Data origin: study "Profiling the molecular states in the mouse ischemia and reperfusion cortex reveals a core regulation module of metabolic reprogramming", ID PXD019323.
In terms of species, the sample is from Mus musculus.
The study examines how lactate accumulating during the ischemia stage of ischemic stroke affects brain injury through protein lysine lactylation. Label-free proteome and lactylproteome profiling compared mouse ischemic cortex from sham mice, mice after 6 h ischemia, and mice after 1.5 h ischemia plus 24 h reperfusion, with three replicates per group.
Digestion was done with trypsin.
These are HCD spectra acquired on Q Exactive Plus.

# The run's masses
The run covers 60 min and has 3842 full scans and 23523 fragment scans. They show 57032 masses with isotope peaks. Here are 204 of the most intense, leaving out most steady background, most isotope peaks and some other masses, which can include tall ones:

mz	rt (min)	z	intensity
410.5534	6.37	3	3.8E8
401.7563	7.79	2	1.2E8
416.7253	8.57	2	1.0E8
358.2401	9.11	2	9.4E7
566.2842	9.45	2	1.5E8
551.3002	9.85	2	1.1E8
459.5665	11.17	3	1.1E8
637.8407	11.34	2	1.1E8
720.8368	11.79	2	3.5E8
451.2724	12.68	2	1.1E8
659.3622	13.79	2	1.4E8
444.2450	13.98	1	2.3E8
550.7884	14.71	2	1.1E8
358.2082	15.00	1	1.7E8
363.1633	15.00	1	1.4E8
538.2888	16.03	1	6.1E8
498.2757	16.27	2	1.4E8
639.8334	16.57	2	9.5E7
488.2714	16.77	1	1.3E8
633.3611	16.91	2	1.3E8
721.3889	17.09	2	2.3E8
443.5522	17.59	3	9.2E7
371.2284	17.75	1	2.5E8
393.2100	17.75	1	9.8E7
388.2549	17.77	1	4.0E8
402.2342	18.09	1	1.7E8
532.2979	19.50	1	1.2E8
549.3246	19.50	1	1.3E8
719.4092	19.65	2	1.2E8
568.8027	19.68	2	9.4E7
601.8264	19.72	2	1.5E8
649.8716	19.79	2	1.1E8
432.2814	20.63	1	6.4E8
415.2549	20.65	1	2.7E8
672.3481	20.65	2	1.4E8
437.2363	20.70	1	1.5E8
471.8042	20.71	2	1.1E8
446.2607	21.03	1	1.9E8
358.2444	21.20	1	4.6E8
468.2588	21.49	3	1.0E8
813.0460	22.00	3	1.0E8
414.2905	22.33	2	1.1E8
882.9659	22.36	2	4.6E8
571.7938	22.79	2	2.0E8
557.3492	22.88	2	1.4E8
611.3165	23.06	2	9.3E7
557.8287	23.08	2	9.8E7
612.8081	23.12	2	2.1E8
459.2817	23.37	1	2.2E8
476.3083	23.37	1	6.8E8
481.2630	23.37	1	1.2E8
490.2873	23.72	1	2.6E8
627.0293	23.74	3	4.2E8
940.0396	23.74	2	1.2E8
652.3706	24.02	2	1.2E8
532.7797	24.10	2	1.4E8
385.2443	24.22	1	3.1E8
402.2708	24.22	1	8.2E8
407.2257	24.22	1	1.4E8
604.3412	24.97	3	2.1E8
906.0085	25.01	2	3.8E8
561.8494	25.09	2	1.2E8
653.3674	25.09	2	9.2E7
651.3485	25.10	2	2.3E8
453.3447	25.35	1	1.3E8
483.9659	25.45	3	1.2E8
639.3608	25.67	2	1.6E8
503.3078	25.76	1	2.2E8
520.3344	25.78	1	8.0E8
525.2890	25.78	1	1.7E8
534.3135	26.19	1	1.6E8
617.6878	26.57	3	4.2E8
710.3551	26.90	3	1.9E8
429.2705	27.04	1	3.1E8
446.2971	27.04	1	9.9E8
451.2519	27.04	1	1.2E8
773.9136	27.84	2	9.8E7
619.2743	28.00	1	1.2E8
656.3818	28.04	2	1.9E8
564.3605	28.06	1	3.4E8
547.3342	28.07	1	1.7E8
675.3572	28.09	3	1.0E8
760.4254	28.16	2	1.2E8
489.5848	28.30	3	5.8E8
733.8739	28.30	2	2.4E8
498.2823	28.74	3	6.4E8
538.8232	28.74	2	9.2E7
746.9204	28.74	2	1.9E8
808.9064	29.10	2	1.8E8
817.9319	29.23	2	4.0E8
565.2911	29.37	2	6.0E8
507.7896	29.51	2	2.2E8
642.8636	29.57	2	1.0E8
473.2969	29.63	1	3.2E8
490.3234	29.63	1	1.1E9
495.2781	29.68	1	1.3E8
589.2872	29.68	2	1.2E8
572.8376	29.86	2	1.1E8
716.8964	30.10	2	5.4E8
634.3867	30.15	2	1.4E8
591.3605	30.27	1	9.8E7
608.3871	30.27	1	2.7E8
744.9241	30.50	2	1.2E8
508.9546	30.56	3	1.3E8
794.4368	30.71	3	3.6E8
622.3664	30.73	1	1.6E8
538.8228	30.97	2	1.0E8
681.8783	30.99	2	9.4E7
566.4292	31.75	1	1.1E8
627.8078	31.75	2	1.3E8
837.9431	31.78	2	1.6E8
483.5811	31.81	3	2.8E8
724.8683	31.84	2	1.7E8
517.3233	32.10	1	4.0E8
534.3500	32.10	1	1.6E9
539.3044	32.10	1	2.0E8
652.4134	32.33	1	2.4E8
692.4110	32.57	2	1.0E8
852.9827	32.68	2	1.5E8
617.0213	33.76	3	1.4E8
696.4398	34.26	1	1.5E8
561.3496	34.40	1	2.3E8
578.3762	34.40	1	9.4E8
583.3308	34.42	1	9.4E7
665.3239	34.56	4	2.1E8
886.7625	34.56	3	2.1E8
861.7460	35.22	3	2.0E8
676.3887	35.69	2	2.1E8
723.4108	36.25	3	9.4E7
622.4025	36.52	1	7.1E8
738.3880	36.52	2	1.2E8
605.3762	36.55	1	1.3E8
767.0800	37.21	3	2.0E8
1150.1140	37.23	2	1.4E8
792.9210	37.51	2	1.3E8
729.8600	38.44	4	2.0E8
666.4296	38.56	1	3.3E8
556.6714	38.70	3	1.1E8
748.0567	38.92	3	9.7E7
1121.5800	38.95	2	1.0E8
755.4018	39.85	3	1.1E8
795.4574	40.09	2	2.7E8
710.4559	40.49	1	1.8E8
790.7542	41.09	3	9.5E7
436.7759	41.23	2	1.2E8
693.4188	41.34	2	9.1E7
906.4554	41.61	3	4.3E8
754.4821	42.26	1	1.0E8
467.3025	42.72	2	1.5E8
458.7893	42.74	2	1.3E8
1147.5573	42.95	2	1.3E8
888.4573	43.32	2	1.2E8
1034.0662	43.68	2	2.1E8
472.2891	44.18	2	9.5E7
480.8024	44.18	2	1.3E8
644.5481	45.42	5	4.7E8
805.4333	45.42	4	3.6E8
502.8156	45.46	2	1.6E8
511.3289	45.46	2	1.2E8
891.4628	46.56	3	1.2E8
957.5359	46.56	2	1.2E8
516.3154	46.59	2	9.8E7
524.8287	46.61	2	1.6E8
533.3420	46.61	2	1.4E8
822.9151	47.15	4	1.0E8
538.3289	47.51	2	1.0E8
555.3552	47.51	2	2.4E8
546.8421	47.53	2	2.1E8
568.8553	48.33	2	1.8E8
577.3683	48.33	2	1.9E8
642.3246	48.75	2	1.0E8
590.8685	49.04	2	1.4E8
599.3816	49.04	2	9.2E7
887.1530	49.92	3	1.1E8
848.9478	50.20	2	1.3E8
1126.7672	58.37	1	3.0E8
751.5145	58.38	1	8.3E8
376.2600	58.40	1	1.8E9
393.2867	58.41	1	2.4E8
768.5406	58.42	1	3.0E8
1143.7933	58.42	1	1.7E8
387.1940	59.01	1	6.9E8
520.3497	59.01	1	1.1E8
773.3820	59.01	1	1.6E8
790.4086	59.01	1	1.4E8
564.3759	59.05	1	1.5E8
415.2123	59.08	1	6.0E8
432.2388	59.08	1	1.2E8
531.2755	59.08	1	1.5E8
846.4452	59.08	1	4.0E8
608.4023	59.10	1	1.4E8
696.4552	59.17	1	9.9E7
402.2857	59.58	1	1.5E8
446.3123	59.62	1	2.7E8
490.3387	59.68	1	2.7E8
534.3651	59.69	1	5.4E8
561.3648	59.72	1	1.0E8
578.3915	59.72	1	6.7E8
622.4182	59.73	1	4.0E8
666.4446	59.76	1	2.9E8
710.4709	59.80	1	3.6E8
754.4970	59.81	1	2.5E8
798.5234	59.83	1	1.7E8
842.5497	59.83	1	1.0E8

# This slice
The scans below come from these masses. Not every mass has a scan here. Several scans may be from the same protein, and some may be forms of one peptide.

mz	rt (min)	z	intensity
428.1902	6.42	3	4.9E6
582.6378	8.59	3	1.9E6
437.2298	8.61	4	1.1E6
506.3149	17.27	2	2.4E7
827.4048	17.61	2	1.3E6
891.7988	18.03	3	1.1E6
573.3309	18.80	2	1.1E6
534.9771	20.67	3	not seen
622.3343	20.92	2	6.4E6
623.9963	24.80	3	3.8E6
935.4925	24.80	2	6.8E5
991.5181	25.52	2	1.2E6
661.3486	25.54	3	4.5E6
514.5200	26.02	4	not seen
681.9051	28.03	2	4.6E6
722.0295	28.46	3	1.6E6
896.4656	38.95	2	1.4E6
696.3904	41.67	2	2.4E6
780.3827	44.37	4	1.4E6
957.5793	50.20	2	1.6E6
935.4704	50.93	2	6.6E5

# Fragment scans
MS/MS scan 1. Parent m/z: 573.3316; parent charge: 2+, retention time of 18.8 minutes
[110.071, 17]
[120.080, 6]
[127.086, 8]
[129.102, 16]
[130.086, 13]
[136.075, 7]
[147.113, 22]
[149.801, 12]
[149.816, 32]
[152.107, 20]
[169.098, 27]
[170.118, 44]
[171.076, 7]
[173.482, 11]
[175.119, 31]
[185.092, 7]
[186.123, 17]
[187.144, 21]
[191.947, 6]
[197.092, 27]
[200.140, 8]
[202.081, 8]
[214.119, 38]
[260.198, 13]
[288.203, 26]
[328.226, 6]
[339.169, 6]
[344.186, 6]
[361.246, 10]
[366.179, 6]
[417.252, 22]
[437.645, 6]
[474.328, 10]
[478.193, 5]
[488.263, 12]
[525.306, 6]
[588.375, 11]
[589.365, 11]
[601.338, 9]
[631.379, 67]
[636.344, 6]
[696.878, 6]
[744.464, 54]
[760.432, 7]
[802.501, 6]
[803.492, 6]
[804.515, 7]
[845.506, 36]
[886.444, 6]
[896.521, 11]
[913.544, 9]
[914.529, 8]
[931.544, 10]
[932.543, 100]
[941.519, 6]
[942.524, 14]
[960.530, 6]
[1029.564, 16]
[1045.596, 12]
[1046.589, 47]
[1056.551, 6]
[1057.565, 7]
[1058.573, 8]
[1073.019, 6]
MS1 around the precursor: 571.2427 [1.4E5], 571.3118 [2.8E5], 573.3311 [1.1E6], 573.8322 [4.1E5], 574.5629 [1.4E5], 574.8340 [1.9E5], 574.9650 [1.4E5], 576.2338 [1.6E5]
Rank 1: VNSTLK[hydroxyisobutyryl]ELR
Reliability: 45%
Competing matches: VNSTIK[hydroxyisobutyryl]ELR (confidence 45%)
These differ only by I and L, which have the same mass.
Protein: Reticulon-1 (Rtn1, Q8K0T0) (or a close relative)
Peak assignments, assuming the first: 175.119 [y1], 186.123 [a2], 197.092 [b2-NH3], 202.081 [internal NS], 214.119 [b2], 288.203 [y2], 328.226 [internal LK[hydroxyisobutyryl]], 417.252 [y3], 631.379 [y4], 744.464 [y5], 845.506 [y6], 914.529 [y7-H2O], 932.543 [y7], 1029.564 [y8-NH3], 1046.589 [y8]

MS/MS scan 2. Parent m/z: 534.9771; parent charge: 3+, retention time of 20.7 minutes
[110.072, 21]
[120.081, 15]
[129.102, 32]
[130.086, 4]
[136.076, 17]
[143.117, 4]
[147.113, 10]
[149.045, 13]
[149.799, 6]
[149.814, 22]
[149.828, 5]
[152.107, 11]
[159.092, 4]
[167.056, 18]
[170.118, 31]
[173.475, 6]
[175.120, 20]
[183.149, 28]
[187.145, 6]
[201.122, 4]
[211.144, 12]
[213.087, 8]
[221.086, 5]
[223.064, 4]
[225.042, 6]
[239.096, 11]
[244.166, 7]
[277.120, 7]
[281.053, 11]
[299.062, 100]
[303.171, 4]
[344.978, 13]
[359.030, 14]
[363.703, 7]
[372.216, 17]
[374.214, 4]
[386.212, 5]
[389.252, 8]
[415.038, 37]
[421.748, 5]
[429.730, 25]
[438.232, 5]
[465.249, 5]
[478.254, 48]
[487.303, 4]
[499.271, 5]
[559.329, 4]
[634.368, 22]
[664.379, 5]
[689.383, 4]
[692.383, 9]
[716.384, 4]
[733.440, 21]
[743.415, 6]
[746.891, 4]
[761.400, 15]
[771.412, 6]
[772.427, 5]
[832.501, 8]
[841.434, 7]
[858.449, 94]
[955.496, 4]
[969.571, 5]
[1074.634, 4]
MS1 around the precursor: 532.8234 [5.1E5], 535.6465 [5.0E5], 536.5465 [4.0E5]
Rank 1: KFSGK[hydroxyisobutyryl]HVVFIAQR
Reliability: 70%
Protein: Small ribosomal subunit protein eS7 (Rps7, P62082), if the peptide is right
Peak assignments: 110.072 [imm H], 120.081 [imm F], 175.120 [y1], 374.214 [y3], 386.212 [b6^2], 487.303 [y4], 634.368 [b5], 664.379 [y11^2], 733.440 [y6], 771.412 [b6], 832.501 [y7], 969.571 [b8]

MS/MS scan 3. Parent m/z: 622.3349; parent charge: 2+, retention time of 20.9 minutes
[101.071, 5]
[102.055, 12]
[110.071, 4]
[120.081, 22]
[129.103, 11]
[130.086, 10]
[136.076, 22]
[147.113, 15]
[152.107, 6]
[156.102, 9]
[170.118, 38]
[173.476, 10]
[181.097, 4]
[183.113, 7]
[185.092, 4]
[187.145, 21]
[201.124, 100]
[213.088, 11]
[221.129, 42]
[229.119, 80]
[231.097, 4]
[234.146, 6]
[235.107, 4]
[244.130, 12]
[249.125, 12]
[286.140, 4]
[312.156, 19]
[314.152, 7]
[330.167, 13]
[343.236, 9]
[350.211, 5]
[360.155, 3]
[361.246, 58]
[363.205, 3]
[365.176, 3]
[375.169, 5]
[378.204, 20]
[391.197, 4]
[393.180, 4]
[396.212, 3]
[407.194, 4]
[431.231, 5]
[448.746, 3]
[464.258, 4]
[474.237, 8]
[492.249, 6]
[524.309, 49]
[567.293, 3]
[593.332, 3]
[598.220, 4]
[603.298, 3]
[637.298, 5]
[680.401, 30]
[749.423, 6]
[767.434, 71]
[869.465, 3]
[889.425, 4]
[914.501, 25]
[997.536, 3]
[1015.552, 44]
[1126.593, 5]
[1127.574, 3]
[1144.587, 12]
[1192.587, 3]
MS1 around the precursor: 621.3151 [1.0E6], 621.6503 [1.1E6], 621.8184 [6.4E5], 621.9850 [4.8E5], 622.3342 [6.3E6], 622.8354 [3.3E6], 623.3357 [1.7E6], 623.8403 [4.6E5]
Rank 1: VETFSGVYK[hydroxyisobutyryl]K
Reliability: 90%
Protein: Small ribosomal subunit protein eS7 (Rps7, P62082)
Peak assignments: 102.055 [imm E], 120.081 [imm F], 129.103 [y1-H2O], 130.086 [y1-NH3], 136.076 [imm Y], 147.113 [y1], 201.124 [a2], 213.088 [internal ET-H2O], 221.129 [internal TF-CO], 229.119 [b2], 231.097 [internal ET], 235.107 [internal FS], 244.130 [internal SGV], 249.125 [internal TF], 312.156 [b3-H2O], 330.167 [b3], 343.236 [y2-H2O], 350.211 [internal YK[hydroxyisobutyryl]-CO], 361.246 [y2], 378.204 [internal YK[hydroxyisobutyryl]], 391.197 [internal FSGV], 393.180 [internal TFSG], 407.194 [internal SGVY], 448.746 [y7-H2O^2], 524.309 [y3], 680.401 [y5], 749.423 [y6-H2O], 767.434 [y6], 914.501 [y7], 997.536 [y8-H2O], 1015.552 [y8], 1127.574 [y9-NH3], 1144.587 [y9]

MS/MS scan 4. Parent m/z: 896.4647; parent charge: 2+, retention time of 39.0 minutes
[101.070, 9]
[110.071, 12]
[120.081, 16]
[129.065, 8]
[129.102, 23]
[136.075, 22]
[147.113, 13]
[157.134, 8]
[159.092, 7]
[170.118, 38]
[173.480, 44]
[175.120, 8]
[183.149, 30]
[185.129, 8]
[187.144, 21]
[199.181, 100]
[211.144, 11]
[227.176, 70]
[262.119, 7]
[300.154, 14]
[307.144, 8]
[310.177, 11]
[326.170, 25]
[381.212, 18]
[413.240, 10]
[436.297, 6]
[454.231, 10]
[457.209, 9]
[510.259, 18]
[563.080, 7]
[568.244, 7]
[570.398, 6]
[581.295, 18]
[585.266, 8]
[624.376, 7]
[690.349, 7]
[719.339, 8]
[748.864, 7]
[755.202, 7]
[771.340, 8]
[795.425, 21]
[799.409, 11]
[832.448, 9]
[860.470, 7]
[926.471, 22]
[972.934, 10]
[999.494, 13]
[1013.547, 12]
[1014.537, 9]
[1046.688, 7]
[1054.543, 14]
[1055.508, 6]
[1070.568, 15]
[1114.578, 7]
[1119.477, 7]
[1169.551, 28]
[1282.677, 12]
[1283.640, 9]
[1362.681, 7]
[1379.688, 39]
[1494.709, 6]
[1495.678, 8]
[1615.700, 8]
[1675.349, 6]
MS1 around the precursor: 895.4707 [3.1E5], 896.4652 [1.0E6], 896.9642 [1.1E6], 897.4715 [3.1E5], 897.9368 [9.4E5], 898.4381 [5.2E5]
Rank 1: ILADPLDQMK[hydroxyisobutyryl]AEAYK
Reliability: 90%
Protein: Reticulon-1 (Rtn1, Q8K0T0)
Peak assignments: 101.070 [imm Q], 129.102 [y1-H2O], 136.075 [imm Y], 147.113 [y1], 157.134 [internal LA-CO], 183.149 [internal PL-CO], 185.129 [internal LA], 199.181 [a2], 211.144 [internal PL], 227.176 [b2], 300.154 [internal LAD], 310.177 [y2], 326.170 [internal DPL], 381.212 [y3], 413.240 [b4], 454.231 [internal PLDQ], 510.259 [y4], 581.295 [y5], 690.349 [y11^2], 795.425 [y6], 926.471 [y7], 1169.551 [y9], 1282.677 [b11], 1379.688 [y11], 1494.709 [y12]

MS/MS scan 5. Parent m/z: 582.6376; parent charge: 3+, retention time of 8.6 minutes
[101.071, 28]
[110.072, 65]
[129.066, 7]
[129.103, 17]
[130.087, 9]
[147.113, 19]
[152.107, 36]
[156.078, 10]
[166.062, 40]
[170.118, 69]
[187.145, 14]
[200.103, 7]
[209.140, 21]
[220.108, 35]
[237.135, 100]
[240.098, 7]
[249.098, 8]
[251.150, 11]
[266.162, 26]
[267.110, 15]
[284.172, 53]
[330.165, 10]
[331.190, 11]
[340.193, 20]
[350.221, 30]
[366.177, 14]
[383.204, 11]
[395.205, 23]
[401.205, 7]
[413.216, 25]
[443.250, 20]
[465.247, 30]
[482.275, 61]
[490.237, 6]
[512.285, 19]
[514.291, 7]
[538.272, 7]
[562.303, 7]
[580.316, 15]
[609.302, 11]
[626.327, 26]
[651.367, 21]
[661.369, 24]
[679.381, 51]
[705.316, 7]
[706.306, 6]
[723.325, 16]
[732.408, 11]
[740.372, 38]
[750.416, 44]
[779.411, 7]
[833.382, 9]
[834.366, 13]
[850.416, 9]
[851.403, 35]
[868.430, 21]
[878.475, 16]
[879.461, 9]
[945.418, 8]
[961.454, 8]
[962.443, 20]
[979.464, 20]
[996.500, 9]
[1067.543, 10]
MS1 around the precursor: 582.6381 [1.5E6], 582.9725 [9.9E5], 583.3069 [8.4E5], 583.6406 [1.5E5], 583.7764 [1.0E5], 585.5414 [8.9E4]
Rank 1: VHLDK[hydroxyisobutyryl]AQQNNVEHK
Reliability: 90%
Protein: Small ribosomal subunit protein eS7 (Rps7, P62082)
Peak assignments: 101.071 [imm Q], 110.072 [imm H], 129.103 [y1-H2O], 130.087 [y1-NH3], 147.113 [y1], 200.103 [internal AQ], 209.140 [a2], 237.135 [b2], 249.098 [internal EH-H2O], 251.150 [internal HL], 266.162 [y2-H2O], 267.110 [internal EH], 284.172 [y2], 330.165 [internal DK[hydroxyisobutyryl]], 331.190 [b5-H2O^2], 340.193 [b5^2], 350.221 [b3], 366.177 [internal HLD], 395.205 [y3-H2O], 401.205 [internal DK[hydroxyisobutyryl]A], 413.216 [y3], 443.250 [internal LDK[hydroxyisobutyryl]], 465.247 [b4], 490.237 [y8-NH3^2], 512.285 [y4], 514.291 [internal LDK[hydroxyisobutyryl]A], 609.302 [y5-NH3], 626.327 [y5], 661.369 [b5-H2O], 679.381 [b5], 732.408 [b6-H2O], 740.372 [y6], 750.416 [b6], 850.416 [y7-H2O], 851.403 [y7-NH3], 868.430 [y7], 878.475 [b7], 979.464 [y8-NH3]

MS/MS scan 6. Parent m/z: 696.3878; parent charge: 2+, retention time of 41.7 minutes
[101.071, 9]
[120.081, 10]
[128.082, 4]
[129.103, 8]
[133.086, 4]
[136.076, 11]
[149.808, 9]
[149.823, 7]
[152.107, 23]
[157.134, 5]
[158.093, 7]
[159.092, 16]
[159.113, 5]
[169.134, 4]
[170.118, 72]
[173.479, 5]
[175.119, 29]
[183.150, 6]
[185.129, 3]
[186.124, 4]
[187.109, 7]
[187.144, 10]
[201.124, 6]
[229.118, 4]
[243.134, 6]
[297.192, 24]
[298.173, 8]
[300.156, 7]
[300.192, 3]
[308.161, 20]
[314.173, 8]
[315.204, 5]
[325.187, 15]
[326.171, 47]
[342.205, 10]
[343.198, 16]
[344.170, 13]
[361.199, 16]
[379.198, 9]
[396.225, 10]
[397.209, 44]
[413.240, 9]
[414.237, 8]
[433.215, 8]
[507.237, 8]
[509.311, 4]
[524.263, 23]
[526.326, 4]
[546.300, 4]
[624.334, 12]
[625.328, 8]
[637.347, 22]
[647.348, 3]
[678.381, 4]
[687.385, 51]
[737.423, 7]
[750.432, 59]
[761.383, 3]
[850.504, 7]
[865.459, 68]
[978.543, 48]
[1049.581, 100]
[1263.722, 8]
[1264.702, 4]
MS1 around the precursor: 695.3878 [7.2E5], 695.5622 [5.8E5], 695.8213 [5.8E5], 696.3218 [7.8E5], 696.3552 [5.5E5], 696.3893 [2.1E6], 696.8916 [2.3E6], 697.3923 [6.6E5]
Rank 1: QK[hydroxyisobutyryl]AIDLLYWR
Reliability: 90%
Protein: Reticulon-1 (Rtn1, Q8K0T0)
Peak assignments: 101.071 [a1], 136.076 [imm Y], 157.134 [internal AI-CO], 158.093 [y1-NH3], 159.092 [imm W], 175.119 [y1], 185.129 [internal AI], 201.124 [internal ID-CO], 229.118 [internal ID], 300.156 [internal AID], 315.204 [a2], 325.187 [b2-H2O], 326.171 [b2-NH3], 342.205 [internal IDL], 343.198 [b2], 344.170 [y2-NH3], 361.199 [y2], 396.225 [b3-H2O], 397.209 [b3-NH3], 413.240 [internal AIDL], 414.237 [b3], 507.237 [y3-NH3], 509.311 [b4-H2O], 524.263 [y3], 624.334 [b5-H2O], 637.347 [y4], 687.385 [parent-H2O^2], 737.423 [b6-H2O], 750.432 [y5], 850.504 [b7-H2O], 865.459 [y6], 978.543 [y7], 1049.581 [y8], 1263.722 [y9]

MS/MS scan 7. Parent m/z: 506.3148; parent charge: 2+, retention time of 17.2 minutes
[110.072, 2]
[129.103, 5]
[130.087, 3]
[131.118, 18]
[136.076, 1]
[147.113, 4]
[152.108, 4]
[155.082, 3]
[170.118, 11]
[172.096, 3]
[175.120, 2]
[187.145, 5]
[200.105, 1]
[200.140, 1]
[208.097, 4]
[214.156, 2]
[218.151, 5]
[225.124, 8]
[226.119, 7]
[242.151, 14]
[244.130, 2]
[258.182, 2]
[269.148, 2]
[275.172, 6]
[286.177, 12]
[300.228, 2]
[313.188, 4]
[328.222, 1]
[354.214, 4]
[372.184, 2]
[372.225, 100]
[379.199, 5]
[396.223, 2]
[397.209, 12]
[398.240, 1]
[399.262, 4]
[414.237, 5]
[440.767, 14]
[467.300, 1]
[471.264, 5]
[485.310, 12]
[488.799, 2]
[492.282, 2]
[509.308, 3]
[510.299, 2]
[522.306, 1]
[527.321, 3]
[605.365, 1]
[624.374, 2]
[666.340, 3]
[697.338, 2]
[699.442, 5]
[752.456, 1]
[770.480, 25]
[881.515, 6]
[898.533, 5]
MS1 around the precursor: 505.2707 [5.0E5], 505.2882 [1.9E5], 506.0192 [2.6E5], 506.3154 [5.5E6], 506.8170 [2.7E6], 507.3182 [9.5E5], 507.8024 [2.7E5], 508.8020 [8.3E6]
Rank 1: IQAK[hydroxyisobutyryl]IPGAK
Reliability: 90%
Protein: Reticulon-1 (Rtn1, Q8K0T0)
Peak assignments: 129.103 [y1-H2O], 130.087 [y1-NH3], 147.113 [y1], 155.082 [internal PG], 200.105 [internal QA], 200.140 [y2-H2O], 214.156 [a2], 218.151 [y2], 225.124 [b2-NH3], 226.119 [internal PGA], 242.151 [b2], 258.182 [internal AK[hydroxyisobutyryl]-CO], 275.172 [y3], 286.177 [internal AK[hydroxyisobutyryl]], 300.228 [internal K[hydroxyisobutyryl]I-CO], 313.188 [b3], 328.222 [internal K[hydroxyisobutyryl]I], 354.214 [y4-H2O], 372.225 [y4], 399.262 [internal AK[hydroxyisobutyryl]I], 414.237 [internal QAK[hydroxyisobutyryl]], 485.310 [y5], 509.308 [b4-H2O], 527.321 [b4], 699.442 [y6], 770.480 [y7], 881.515 [y8-NH3], 898.533 [y8]

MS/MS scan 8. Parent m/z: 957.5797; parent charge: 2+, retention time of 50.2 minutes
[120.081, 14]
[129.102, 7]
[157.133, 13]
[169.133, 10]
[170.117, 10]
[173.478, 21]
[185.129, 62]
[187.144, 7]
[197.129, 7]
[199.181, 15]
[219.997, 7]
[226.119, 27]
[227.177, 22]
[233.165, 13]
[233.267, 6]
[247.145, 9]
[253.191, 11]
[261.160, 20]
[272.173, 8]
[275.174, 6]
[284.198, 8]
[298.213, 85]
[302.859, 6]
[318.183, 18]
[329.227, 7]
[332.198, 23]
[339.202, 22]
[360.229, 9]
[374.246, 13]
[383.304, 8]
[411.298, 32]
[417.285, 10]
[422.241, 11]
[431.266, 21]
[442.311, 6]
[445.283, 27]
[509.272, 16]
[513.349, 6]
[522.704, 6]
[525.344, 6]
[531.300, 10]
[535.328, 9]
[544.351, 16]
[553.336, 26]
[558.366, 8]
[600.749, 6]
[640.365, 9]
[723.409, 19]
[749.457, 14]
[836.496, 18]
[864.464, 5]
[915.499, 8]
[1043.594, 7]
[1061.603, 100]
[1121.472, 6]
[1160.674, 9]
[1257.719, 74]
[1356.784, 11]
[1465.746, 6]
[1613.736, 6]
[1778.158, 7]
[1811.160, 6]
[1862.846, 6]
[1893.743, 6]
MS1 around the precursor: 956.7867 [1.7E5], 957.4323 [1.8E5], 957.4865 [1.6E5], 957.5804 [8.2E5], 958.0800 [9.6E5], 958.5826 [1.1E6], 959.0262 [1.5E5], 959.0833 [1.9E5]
Rank 1: AIIIFVPVPQLK[hydroxyisobutyryl]SFQK
Reliability: 90%
Protein: Small ribosomal subunit protein eS7 (Rps7, P62082)
Peak assignments: 120.081 [imm F], 129.102 [y1-H2O], 157.133 [a2], 169.133 [internal VP-CO], 185.129 [b2], 197.129 [internal VP], 199.181 [internal II-CO], 226.119 [internal PQ], 227.177 [internal II], 233.165 [internal IF-CO], 247.145 [internal FV], 261.160 [internal IF], 275.174 [y2], 298.213 [b3], 339.202 [internal PQL], 360.229 [internal IFV], 374.246 [internal IIF], 383.304 [a4], 411.298 [b4], 422.241 [y3], 509.272 [y4], 531.300 [y8^2], 535.328 [internal PVPQL], 553.336 [internal PQLK[hydroxyisobutyryl]], 558.366 [b5], 640.365 [internal PQLK[hydroxyisobutyryl]S], 723.409 [y5], 749.457 [internal PVPQLK[hydroxyisobutyryl]], 836.496 [y6], 1043.594 [y8-H2O], 1061.603 [y8], 1160.674 [y9], 1257.719 [y10], 1356.784 [y11]

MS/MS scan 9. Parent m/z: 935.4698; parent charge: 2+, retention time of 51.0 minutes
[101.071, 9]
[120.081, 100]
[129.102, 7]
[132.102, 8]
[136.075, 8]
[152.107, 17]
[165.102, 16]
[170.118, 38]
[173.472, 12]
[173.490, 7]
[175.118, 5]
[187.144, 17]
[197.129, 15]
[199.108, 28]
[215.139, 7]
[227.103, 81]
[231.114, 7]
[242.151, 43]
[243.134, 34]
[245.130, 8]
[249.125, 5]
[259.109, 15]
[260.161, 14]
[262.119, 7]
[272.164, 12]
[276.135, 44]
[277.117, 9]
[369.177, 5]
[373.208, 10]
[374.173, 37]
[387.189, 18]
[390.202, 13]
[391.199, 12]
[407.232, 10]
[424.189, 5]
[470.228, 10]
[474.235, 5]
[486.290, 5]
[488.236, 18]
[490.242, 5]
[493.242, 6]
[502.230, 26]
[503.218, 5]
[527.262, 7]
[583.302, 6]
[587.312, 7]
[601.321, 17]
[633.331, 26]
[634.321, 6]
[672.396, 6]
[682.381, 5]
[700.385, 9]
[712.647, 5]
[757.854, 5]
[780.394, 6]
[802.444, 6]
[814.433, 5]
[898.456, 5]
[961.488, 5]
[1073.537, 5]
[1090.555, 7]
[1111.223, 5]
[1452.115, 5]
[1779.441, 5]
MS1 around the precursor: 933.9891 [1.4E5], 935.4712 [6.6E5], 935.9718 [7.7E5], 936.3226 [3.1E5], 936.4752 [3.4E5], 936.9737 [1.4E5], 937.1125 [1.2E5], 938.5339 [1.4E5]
Rank 1: LTGK[hydroxyisobutyryl]DVNFEFPEFQL
Reliability: 90%
Protein: Small ribosomal subunit protein eS7 (Rps7, P62082)
Peak assignments: 101.071 [imm Q], 120.081 [imm F], 132.102 [y1], 187.144 [a2], 197.129 [b2-H2O], 215.139 [b2], 242.151 [y2-H2O], 243.134 [y2-NH3], 260.161 [y2], 272.164 [b3], 373.208 [internal TGK[hydroxyisobutyryl]], 374.173 [internal EFP], 387.189 [internal GK[hydroxyisobutyryl]D], 390.202 [y3-NH3], 407.232 [y3], 424.189 [internal FEF], 486.290 [b4], 488.236 [internal TGK[hydroxyisobutyryl]D], 502.230 [internal PEFQ], 503.218 [internal EFPE], 583.302 [b5-H2O], 601.321 [b5], 633.331 [y5], 672.396 [a6], 682.381 [b6-H2O], 700.385 [b6], 780.394 [y6], 814.433 [b7], 961.488 [b8], 1090.555 [b9]

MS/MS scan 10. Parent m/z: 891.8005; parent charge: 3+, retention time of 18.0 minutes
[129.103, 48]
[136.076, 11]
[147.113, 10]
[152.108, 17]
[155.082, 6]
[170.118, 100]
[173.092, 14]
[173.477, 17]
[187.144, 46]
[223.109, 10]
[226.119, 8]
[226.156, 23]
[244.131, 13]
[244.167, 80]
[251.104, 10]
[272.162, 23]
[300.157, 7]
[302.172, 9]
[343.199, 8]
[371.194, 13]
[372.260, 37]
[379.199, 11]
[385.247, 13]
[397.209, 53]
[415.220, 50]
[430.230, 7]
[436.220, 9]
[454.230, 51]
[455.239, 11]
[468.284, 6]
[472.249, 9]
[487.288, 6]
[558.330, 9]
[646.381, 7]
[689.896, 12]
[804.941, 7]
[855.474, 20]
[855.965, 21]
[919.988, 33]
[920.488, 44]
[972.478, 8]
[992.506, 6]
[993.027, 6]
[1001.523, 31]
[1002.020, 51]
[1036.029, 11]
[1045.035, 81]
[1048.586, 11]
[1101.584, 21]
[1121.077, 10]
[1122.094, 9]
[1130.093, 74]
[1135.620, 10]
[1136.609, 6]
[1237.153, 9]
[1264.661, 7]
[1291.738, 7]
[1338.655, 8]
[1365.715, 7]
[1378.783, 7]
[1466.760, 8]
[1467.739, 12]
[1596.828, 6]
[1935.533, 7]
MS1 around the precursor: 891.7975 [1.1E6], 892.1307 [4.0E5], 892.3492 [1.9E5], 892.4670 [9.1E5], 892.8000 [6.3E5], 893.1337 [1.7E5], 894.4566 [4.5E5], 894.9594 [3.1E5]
Rank 1: EAK[hydroxyisobutyryl]GLSYETTESPRPVGQVADKPK
Reliability: 90%
Protein: Reticulon-1 (Rtn1, Q8K0T0)
Peak assignments: 129.103 [y1-H2O], 136.076 [imm Y], 147.113 [y1], 173.092 [a2], 223.109 [internal SY-CO], 226.156 [y2-H2O], 244.131 [internal DK], 244.167 [y2], 251.104 [internal SY], 272.162 [internal K[hydroxyisobutyryl]G], 343.199 [internal AK[hydroxyisobutyryl]G], 372.260 [y3], 385.247 [internal K[hydroxyisobutyryl]GL], 397.209 [b3-H2O], 415.220 [b3], 454.230 [b4-H2O], 472.249 [b4], 487.288 [y4], 558.330 [y5], 646.381 [y12^2], 689.896 [y13^2], 804.941 [y15^2], 855.474 [y16^2], 919.988 [y17^2], 920.488 [y17^2+i], 992.506 [y18-H2O^2], 1001.523 [y18^2], 1002.020 [y18^2+i], 1036.029 [y19-H2O^2], 1045.035 [y19^2], 1101.584 [y20^2], 1121.077 [y21-H2O^2], 1130.093 [y21^2], 1237.153 [y22^2], 1291.738 [y12], 1378.783 [y13]

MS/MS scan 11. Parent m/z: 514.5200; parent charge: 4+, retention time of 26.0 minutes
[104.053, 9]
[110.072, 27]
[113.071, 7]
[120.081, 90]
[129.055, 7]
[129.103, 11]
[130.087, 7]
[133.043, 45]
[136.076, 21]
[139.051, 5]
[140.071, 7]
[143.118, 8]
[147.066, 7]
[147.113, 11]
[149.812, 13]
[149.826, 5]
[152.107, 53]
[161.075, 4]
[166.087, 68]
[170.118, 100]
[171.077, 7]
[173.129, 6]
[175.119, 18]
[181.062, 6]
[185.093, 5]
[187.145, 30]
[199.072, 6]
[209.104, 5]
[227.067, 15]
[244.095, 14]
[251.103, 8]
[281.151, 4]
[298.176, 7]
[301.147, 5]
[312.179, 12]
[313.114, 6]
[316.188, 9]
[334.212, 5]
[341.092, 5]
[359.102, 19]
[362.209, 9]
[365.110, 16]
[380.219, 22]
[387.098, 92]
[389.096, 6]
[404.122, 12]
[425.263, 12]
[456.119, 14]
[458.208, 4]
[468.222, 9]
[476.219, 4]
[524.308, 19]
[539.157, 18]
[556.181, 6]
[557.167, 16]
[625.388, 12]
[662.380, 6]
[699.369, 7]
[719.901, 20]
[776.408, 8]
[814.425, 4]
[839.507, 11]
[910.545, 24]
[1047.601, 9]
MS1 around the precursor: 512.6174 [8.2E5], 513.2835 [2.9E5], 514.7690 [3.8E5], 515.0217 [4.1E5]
Rank 1: QTAQGMDYLHAK[hydroxyisobutyryl]SIIHR
Reliability: 90%
Protein: Serine/threonine-protein kinase B-raf (Braf, P28028)
Peak assignments: 104.053 [imm M], 110.072 [imm H], 136.076 [imm Y], 175.119 [y1], 301.147 [b3], 312.179 [y2], 425.263 [y3], 468.222 [b5-H2O], 524.308 [y8^2], 625.388 [y5], 662.380 [y10^2], 719.901 [y11^2], 776.408 [y12-H2O^2], 839.507 [y6], 910.545 [y7], 1047.601 [y8]

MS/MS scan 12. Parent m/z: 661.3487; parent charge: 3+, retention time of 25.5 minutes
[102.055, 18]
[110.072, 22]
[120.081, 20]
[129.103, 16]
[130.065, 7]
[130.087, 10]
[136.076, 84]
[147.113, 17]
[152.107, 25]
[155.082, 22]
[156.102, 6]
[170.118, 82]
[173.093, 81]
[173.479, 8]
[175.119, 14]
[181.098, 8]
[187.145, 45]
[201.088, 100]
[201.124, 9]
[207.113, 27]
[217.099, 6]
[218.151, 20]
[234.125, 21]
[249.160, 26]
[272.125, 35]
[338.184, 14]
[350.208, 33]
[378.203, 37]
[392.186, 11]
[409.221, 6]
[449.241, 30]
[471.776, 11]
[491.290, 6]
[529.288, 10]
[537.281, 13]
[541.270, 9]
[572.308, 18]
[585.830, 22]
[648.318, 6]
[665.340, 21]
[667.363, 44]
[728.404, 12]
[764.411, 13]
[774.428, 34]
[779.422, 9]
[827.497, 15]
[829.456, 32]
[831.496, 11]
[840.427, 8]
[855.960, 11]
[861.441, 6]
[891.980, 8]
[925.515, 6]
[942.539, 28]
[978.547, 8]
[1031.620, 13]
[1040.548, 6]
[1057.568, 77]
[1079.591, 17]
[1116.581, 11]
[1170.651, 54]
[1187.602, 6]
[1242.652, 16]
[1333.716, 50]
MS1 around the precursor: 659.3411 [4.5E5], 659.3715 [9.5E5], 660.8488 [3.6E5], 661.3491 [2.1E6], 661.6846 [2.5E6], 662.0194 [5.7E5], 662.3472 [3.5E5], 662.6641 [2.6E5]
Rank 1: AEAYK[hydroxyisobutyryl]YIDITRPQEAK
Reliability: 90%
Protein: Reticulon-1 (Rtn1, Q8K0T0)
Peak assignments: 102.055 [imm E], 129.103 [y1-H2O], 130.087 [y1-NH3], 136.076 [imm Y], 147.113 [y1], 173.093 [a2], 201.088 [b2], 201.124 [y2-NH3], 218.151 [y2], 272.125 [b3], 350.208 [internal YK[hydroxyisobutyryl]-CO], 378.203 [internal YK[hydroxyisobutyryl]], 449.241 [internal AYK[hydroxyisobutyryl]], 471.776 [y8^2], 491.290 [internal K[hydroxyisobutyryl]YI], 529.288 [y9^2], 541.270 [internal YK[hydroxyisobutyryl]Y], 572.308 [y5], 585.830 [y10^2], 667.363 [y11^2], 728.404 [y6], 774.428 [y12^2], 829.456 [y7], 855.960 [y13^2], 925.515 [y8-NH3], 942.539 [y8], 1040.548 [y9-NH3], 1057.568 [y9], 1170.651 [y10], 1333.716 [y11]

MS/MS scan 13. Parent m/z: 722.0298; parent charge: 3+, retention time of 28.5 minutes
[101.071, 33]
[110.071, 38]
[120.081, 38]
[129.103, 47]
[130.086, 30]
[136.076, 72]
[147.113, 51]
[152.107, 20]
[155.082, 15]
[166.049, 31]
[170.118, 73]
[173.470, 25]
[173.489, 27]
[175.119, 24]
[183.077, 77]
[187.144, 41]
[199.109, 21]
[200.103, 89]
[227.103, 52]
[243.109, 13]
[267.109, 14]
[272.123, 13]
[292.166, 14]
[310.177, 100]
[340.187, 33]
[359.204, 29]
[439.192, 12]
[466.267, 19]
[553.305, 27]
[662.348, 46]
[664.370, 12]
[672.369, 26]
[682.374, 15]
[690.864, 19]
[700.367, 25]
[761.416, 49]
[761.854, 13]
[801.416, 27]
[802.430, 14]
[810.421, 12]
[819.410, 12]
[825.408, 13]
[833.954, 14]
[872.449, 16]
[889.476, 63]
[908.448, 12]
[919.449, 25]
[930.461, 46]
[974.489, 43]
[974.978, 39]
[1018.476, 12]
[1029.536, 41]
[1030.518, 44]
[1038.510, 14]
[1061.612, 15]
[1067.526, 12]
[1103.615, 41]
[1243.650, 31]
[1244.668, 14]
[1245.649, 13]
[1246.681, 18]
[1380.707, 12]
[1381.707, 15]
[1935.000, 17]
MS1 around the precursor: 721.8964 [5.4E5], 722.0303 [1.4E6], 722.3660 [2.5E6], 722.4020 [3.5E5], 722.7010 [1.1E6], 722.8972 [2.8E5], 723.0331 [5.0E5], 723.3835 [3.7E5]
Rank 1: AQQNNVEHK[hydroxyisobutyryl]VETFSGVYK
Reliability: 90%
Protein: Small ribosomal subunit protein eS7 (Rps7, P62082)
Peak assignments: 101.071 [imm Q], 110.071 [imm H], 120.081 [imm F], 129.103 [y1-H2O], 130.086 [y1-NH3], 136.076 [imm Y], 147.113 [y1], 183.077 [b2-NH3], 200.103 [b2], 243.109 [internal QN], 267.109 [internal EH], 292.166 [y2-H2O], 310.177 [y2], 466.267 [y4], 553.305 [y5], 690.864 [y11^2], 700.367 [y6], 801.416 [y7], 919.449 [b16-NH3^2], 930.461 [y8], 974.489 [y16-NH3^2], 1029.536 [y9], 1038.510 [y17-NH3^2], 1243.650 [y10], 1380.707 [y11], 1381.707 [y11+i]

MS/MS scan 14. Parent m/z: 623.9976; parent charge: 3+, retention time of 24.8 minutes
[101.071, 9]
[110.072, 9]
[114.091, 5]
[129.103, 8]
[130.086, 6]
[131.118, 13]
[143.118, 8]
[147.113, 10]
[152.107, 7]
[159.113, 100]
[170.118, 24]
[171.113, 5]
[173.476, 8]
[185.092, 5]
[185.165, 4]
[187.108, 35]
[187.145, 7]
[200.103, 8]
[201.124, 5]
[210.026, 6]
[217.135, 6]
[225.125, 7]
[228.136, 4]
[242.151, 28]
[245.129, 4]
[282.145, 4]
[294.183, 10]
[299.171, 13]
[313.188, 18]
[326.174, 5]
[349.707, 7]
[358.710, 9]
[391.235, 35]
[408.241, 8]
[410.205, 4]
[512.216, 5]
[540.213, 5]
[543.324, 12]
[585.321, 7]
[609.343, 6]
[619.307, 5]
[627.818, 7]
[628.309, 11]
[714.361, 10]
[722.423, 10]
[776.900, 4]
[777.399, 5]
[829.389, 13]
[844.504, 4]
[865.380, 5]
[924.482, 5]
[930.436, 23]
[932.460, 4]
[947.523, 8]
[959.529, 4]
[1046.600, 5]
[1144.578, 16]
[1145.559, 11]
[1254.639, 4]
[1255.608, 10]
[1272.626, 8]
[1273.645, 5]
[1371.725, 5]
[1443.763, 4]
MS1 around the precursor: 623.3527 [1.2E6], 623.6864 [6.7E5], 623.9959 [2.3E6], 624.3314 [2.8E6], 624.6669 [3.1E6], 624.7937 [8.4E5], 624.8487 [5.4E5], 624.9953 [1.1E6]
Rank 1: SVLQAVQK[hydroxyisobutyryl]TDEGHPFK
Reliability: 90%
Protein: Reticulon-1 (Rtn1, Q8K0T0)
Peak assignments: 101.071 [imm Q], 110.072 [imm H], 129.103 [y1-H2O], 130.086 [y1-NH3], 143.118 [internal AV-CO], 147.113 [y1], 159.113 [a2], 171.113 [internal AV], 187.108 [b2], 200.103 [internal QA], 217.135 [internal PF-CO], 228.136 [internal VQ], 242.151 [internal LQ], 245.129 [internal PF], 294.183 [y2], 299.171 [internal QAV], 313.188 [internal LQA], 391.235 [y3], 585.321 [y5], 627.818 [y10-H2O^2], 628.309 [y10-NH3^2], 714.361 [y6], 776.900 [y13-H2O^2], 777.399 [y13-H2O^2+i], 829.389 [y7], 930.436 [y8], 1144.578 [y9], 1255.608 [y10-NH3], 1272.626 [y10]

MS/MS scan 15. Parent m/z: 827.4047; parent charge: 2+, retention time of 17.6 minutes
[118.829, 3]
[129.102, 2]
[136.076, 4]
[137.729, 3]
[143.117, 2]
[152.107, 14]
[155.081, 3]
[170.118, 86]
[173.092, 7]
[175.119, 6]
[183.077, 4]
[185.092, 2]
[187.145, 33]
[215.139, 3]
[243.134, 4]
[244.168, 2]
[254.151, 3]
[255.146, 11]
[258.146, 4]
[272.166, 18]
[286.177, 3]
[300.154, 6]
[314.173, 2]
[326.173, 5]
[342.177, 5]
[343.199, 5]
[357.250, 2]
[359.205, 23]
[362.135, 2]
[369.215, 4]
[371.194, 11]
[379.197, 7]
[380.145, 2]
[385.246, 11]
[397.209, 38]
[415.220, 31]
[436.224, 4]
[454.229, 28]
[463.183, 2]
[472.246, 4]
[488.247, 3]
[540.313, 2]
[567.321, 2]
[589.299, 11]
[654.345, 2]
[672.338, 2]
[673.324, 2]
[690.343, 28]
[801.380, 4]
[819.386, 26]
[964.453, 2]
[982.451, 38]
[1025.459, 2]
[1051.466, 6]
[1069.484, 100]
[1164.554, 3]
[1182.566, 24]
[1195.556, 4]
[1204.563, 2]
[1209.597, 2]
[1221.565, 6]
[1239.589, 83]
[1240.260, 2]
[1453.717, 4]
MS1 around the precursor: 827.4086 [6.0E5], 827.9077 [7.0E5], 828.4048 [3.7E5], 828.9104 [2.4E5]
Compared with scan 10, this peptide measures about 1019.58 Da lighter. Shared peaks include scan 10's b3 and b4. Moved by the same mass: that scan's y13 to 359.205 (y3 here).
Rank 1: EAK[hydroxyisobutyryl]GLSYETTESPR
Reliability: 90%
Protein: Reticulon-1 (Rtn1, Q8K0T0)
Peak assignments: 136.076 [imm Y], 173.092 [a2], 175.119 [y1], 183.077 [b2-H2O], 185.092 [internal SP], 255.146 [y2-NH3], 258.146 [internal GLS], 286.177 [internal AK[hydroxyisobutyryl]], 342.177 [y3-NH3], 343.199 [internal AK[hydroxyisobutyryl]G], 359.205 [y3], 362.135 [internal SYE-H2O], 380.145 [internal SYE], 385.246 [internal K[hydroxyisobutyryl]GL], 397.209 [b3-H2O], 415.220 [b3], 454.229 [b4-H2O], 472.246 [b4], 488.247 [y4], 567.321 [b5-H2O], 589.299 [y5], 654.345 [b6-H2O], 672.338 [y6-H2O], 690.343 [y6], 801.380 [y7-H2O], 819.386 [y7], 982.451 [y8], 1051.466 [y9-H2O], 1069.484 [y9], 1164.554 [y10-H2O], 1182.566 [y10], 1239.589 [y11], 1453.717 [y12]

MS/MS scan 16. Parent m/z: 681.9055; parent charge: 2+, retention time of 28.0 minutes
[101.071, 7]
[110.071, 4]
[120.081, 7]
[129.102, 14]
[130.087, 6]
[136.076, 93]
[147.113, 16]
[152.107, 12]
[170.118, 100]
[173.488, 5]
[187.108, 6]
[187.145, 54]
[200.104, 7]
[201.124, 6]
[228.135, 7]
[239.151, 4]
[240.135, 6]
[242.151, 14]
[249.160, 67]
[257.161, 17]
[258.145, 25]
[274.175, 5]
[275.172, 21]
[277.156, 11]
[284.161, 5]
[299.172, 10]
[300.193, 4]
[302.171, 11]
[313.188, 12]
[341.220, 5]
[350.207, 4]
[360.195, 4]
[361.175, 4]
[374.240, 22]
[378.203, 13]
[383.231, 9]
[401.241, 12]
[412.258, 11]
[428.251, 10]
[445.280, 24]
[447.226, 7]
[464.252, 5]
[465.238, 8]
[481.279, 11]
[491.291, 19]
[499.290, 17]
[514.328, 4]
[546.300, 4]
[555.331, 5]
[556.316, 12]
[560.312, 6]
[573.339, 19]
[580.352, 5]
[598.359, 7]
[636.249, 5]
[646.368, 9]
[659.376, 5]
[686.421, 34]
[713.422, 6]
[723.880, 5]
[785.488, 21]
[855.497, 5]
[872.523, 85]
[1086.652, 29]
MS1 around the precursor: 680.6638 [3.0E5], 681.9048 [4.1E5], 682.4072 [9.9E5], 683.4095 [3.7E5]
Rank 1: IYK[hydroxyisobutyryl]SVLQAVQK
Reliability: 90%
Protein: Reticulon-1 (Rtn1, Q8K0T0)
Peak assignments: 101.071 [imm Q], 129.102 [y1-H2O], 130.087 [y1-NH3], 136.076 [imm Y], 147.113 [y1], 187.108 [internal SV], 200.104 [internal QA], 228.135 [internal VQ], 242.151 [internal LQ], 249.160 [a2], 257.161 [y2-H2O], 258.145 [y2-NH3], 274.175 [internal K[hydroxyisobutyryl]S-CO], 275.172 [y2], 277.156 [b2], 284.161 [internal K[hydroxyisobutyryl]S-H2O], 299.172 [internal QAV], 300.193 [internal SVL], 302.171 [internal K[hydroxyisobutyryl]S], 313.188 [internal LQA], 341.220 [internal VLQ], 350.207 [internal YK[hydroxyisobutyryl]-CO], 374.240 [y3], 378.203 [internal YK[hydroxyisobutyryl]], 383.231 [internal K[hydroxyisobutyryl]SV-H2O], 401.241 [internal K[hydroxyisobutyryl]SV], 412.258 [internal VLQA], 428.251 [y4-NH3], 445.280 [y4], 447.226 [internal YK[hydroxyisobutyryl]S-H2O], 465.238 [internal YK[hydroxyisobutyryl]S], 491.291 [b3], 514.328 [internal K[hydroxyisobutyryl]SVL], 556.316 [y5-NH3], 560.312 [b4-H2O], 573.339 [y5], 659.376 [b5-H2O], 686.421 [y6], 785.488 [y7], 855.497 [y8-NH3], 872.523 [y8], 1086.652 [y9]

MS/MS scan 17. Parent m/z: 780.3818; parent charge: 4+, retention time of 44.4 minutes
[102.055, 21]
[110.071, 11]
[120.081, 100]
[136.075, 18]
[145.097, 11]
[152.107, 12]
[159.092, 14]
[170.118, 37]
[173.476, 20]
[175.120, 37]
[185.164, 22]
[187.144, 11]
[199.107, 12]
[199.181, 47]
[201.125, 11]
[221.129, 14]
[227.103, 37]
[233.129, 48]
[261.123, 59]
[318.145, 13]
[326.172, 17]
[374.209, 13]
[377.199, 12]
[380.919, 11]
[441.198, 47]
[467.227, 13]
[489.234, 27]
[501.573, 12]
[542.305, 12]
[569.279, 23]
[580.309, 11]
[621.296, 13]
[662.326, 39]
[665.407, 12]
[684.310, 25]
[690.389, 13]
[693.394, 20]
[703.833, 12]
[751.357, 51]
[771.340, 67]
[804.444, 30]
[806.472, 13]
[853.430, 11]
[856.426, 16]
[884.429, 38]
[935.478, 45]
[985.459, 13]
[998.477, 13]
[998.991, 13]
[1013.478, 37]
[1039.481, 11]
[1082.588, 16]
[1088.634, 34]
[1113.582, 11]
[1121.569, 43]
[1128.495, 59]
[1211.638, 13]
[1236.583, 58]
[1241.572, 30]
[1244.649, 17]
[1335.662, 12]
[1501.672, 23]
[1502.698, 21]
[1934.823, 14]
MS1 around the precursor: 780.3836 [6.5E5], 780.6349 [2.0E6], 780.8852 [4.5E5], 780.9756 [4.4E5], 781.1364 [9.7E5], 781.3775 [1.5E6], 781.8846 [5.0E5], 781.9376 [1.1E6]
Rank 1: LIK[hydroxyisobutyryl]DHLFEESTFAPYIDELSDEQHR
Reliability: 90%
Protein: Reticulon-1 (Rtn1, Q8K0T0)
Peak assignments: 102.055 [imm E], 110.071 [imm H], 120.081 [imm F], 136.075 [imm Y], 175.120 [y1], 199.181 [a2], 201.125 [internal LS], 233.129 [internal PY-CO], 261.123 [internal PY], 374.209 [internal PYI], 467.227 [internal K[hydroxyisobutyryl]DH], 489.234 [internal PYID], 569.279 [y4], 580.309 [internal IK[hydroxyisobutyryl]DH], 621.296 [y10^2], 684.310 [y5], 693.394 [b5], 751.357 [y12^2], 771.340 [y6], 806.472 [b6], 884.429 [y7], 1013.478 [y8], 1082.588 [b8], 1128.495 [y9], 1211.638 [b9], 1241.572 [y10], 1501.672 [y12]

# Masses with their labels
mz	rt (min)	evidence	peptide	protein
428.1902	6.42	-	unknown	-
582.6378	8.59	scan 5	VHLDK[hydroxyisobutyryl]AQQNNVEHK	Rps7
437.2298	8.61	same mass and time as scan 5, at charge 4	VHLDK[hydroxyisobutyryl]AQQNNVEHK	Rps7
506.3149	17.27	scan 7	IQAK[hydroxyisobutyryl]IPGAK	Rtn1
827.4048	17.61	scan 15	EAK[hydroxyisobutyryl]GLSYETTESPR	Rtn1
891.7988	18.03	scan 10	EAK[hydroxyisobutyryl]GLSYETTESPRPVGQVADKPK	Rtn1
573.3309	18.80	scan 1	VNSTLK[hydroxyisobutyryl]ELR (I or L uncertain)	Rtn1 (or a close relative)
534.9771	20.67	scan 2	KFSGK[hydroxyisobutyryl]HVVFIAQR (uncertain)	Rps7, if the peptide is right
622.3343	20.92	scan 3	VETFSGVYK[hydroxyisobutyryl]K	Rps7
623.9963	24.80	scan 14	SVLQAVQK[hydroxyisobutyryl]TDEGHPFK	Rtn1
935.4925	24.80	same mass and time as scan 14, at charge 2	SVLQAVQK[hydroxyisobutyryl]TDEGHPFK	Rtn1
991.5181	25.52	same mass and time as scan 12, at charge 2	AEAYK[hydroxyisobutyryl]YIDITRPQEAK	Rtn1
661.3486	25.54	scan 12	AEAYK[hydroxyisobutyryl]YIDITRPQEAK	Rtn1
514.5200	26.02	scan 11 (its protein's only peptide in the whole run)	QTAQGMDYLHAK[hydroxyisobutyryl]SIIHR	Braf (rests on one peptide)
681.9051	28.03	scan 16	IYK[hydroxyisobutyryl]SVLQAVQK	Rtn1
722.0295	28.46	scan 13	AQQNNVEHK[hydroxyisobutyryl]VETFSGVYK	Rps7
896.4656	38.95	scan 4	ILADPLDQMK[hydroxyisobutyryl]AEAYK	Rtn1
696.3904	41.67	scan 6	QK[hydroxyisobutyryl]AIDLLYWR	Rtn1
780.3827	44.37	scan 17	LIK[hydroxyisobutyryl]DHLFEESTFAPYIDELSDEQHR	Rtn1
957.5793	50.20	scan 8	AIIIFVPVPQLK[hydroxyisobutyryl]SFQK	Rps7
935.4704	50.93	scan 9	LTGK[hydroxyisobutyryl]DVNFEFPEFQL	Rps7

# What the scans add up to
- Scans 1, 4, 6, 7, 10, 12, 14, 15, 16 and 17: 10 peptides of Reticulon-1 (Rtn1, Q8K0T0). These scans cover residues 181-206, 249-273, 362-385, 591-600, 644-662, 687-695 and 768-776 of its 780 residues. 1 of the peptides could also come from a close relative.
- Scans 3, 5, 8, 9 and 13: 5 peptides of Small ribosomal subunit protein eS7 (Rps7, P62082). These scans cover residues 59-74 and 156-194 of its 194 residues. Scan 2 may belong here too.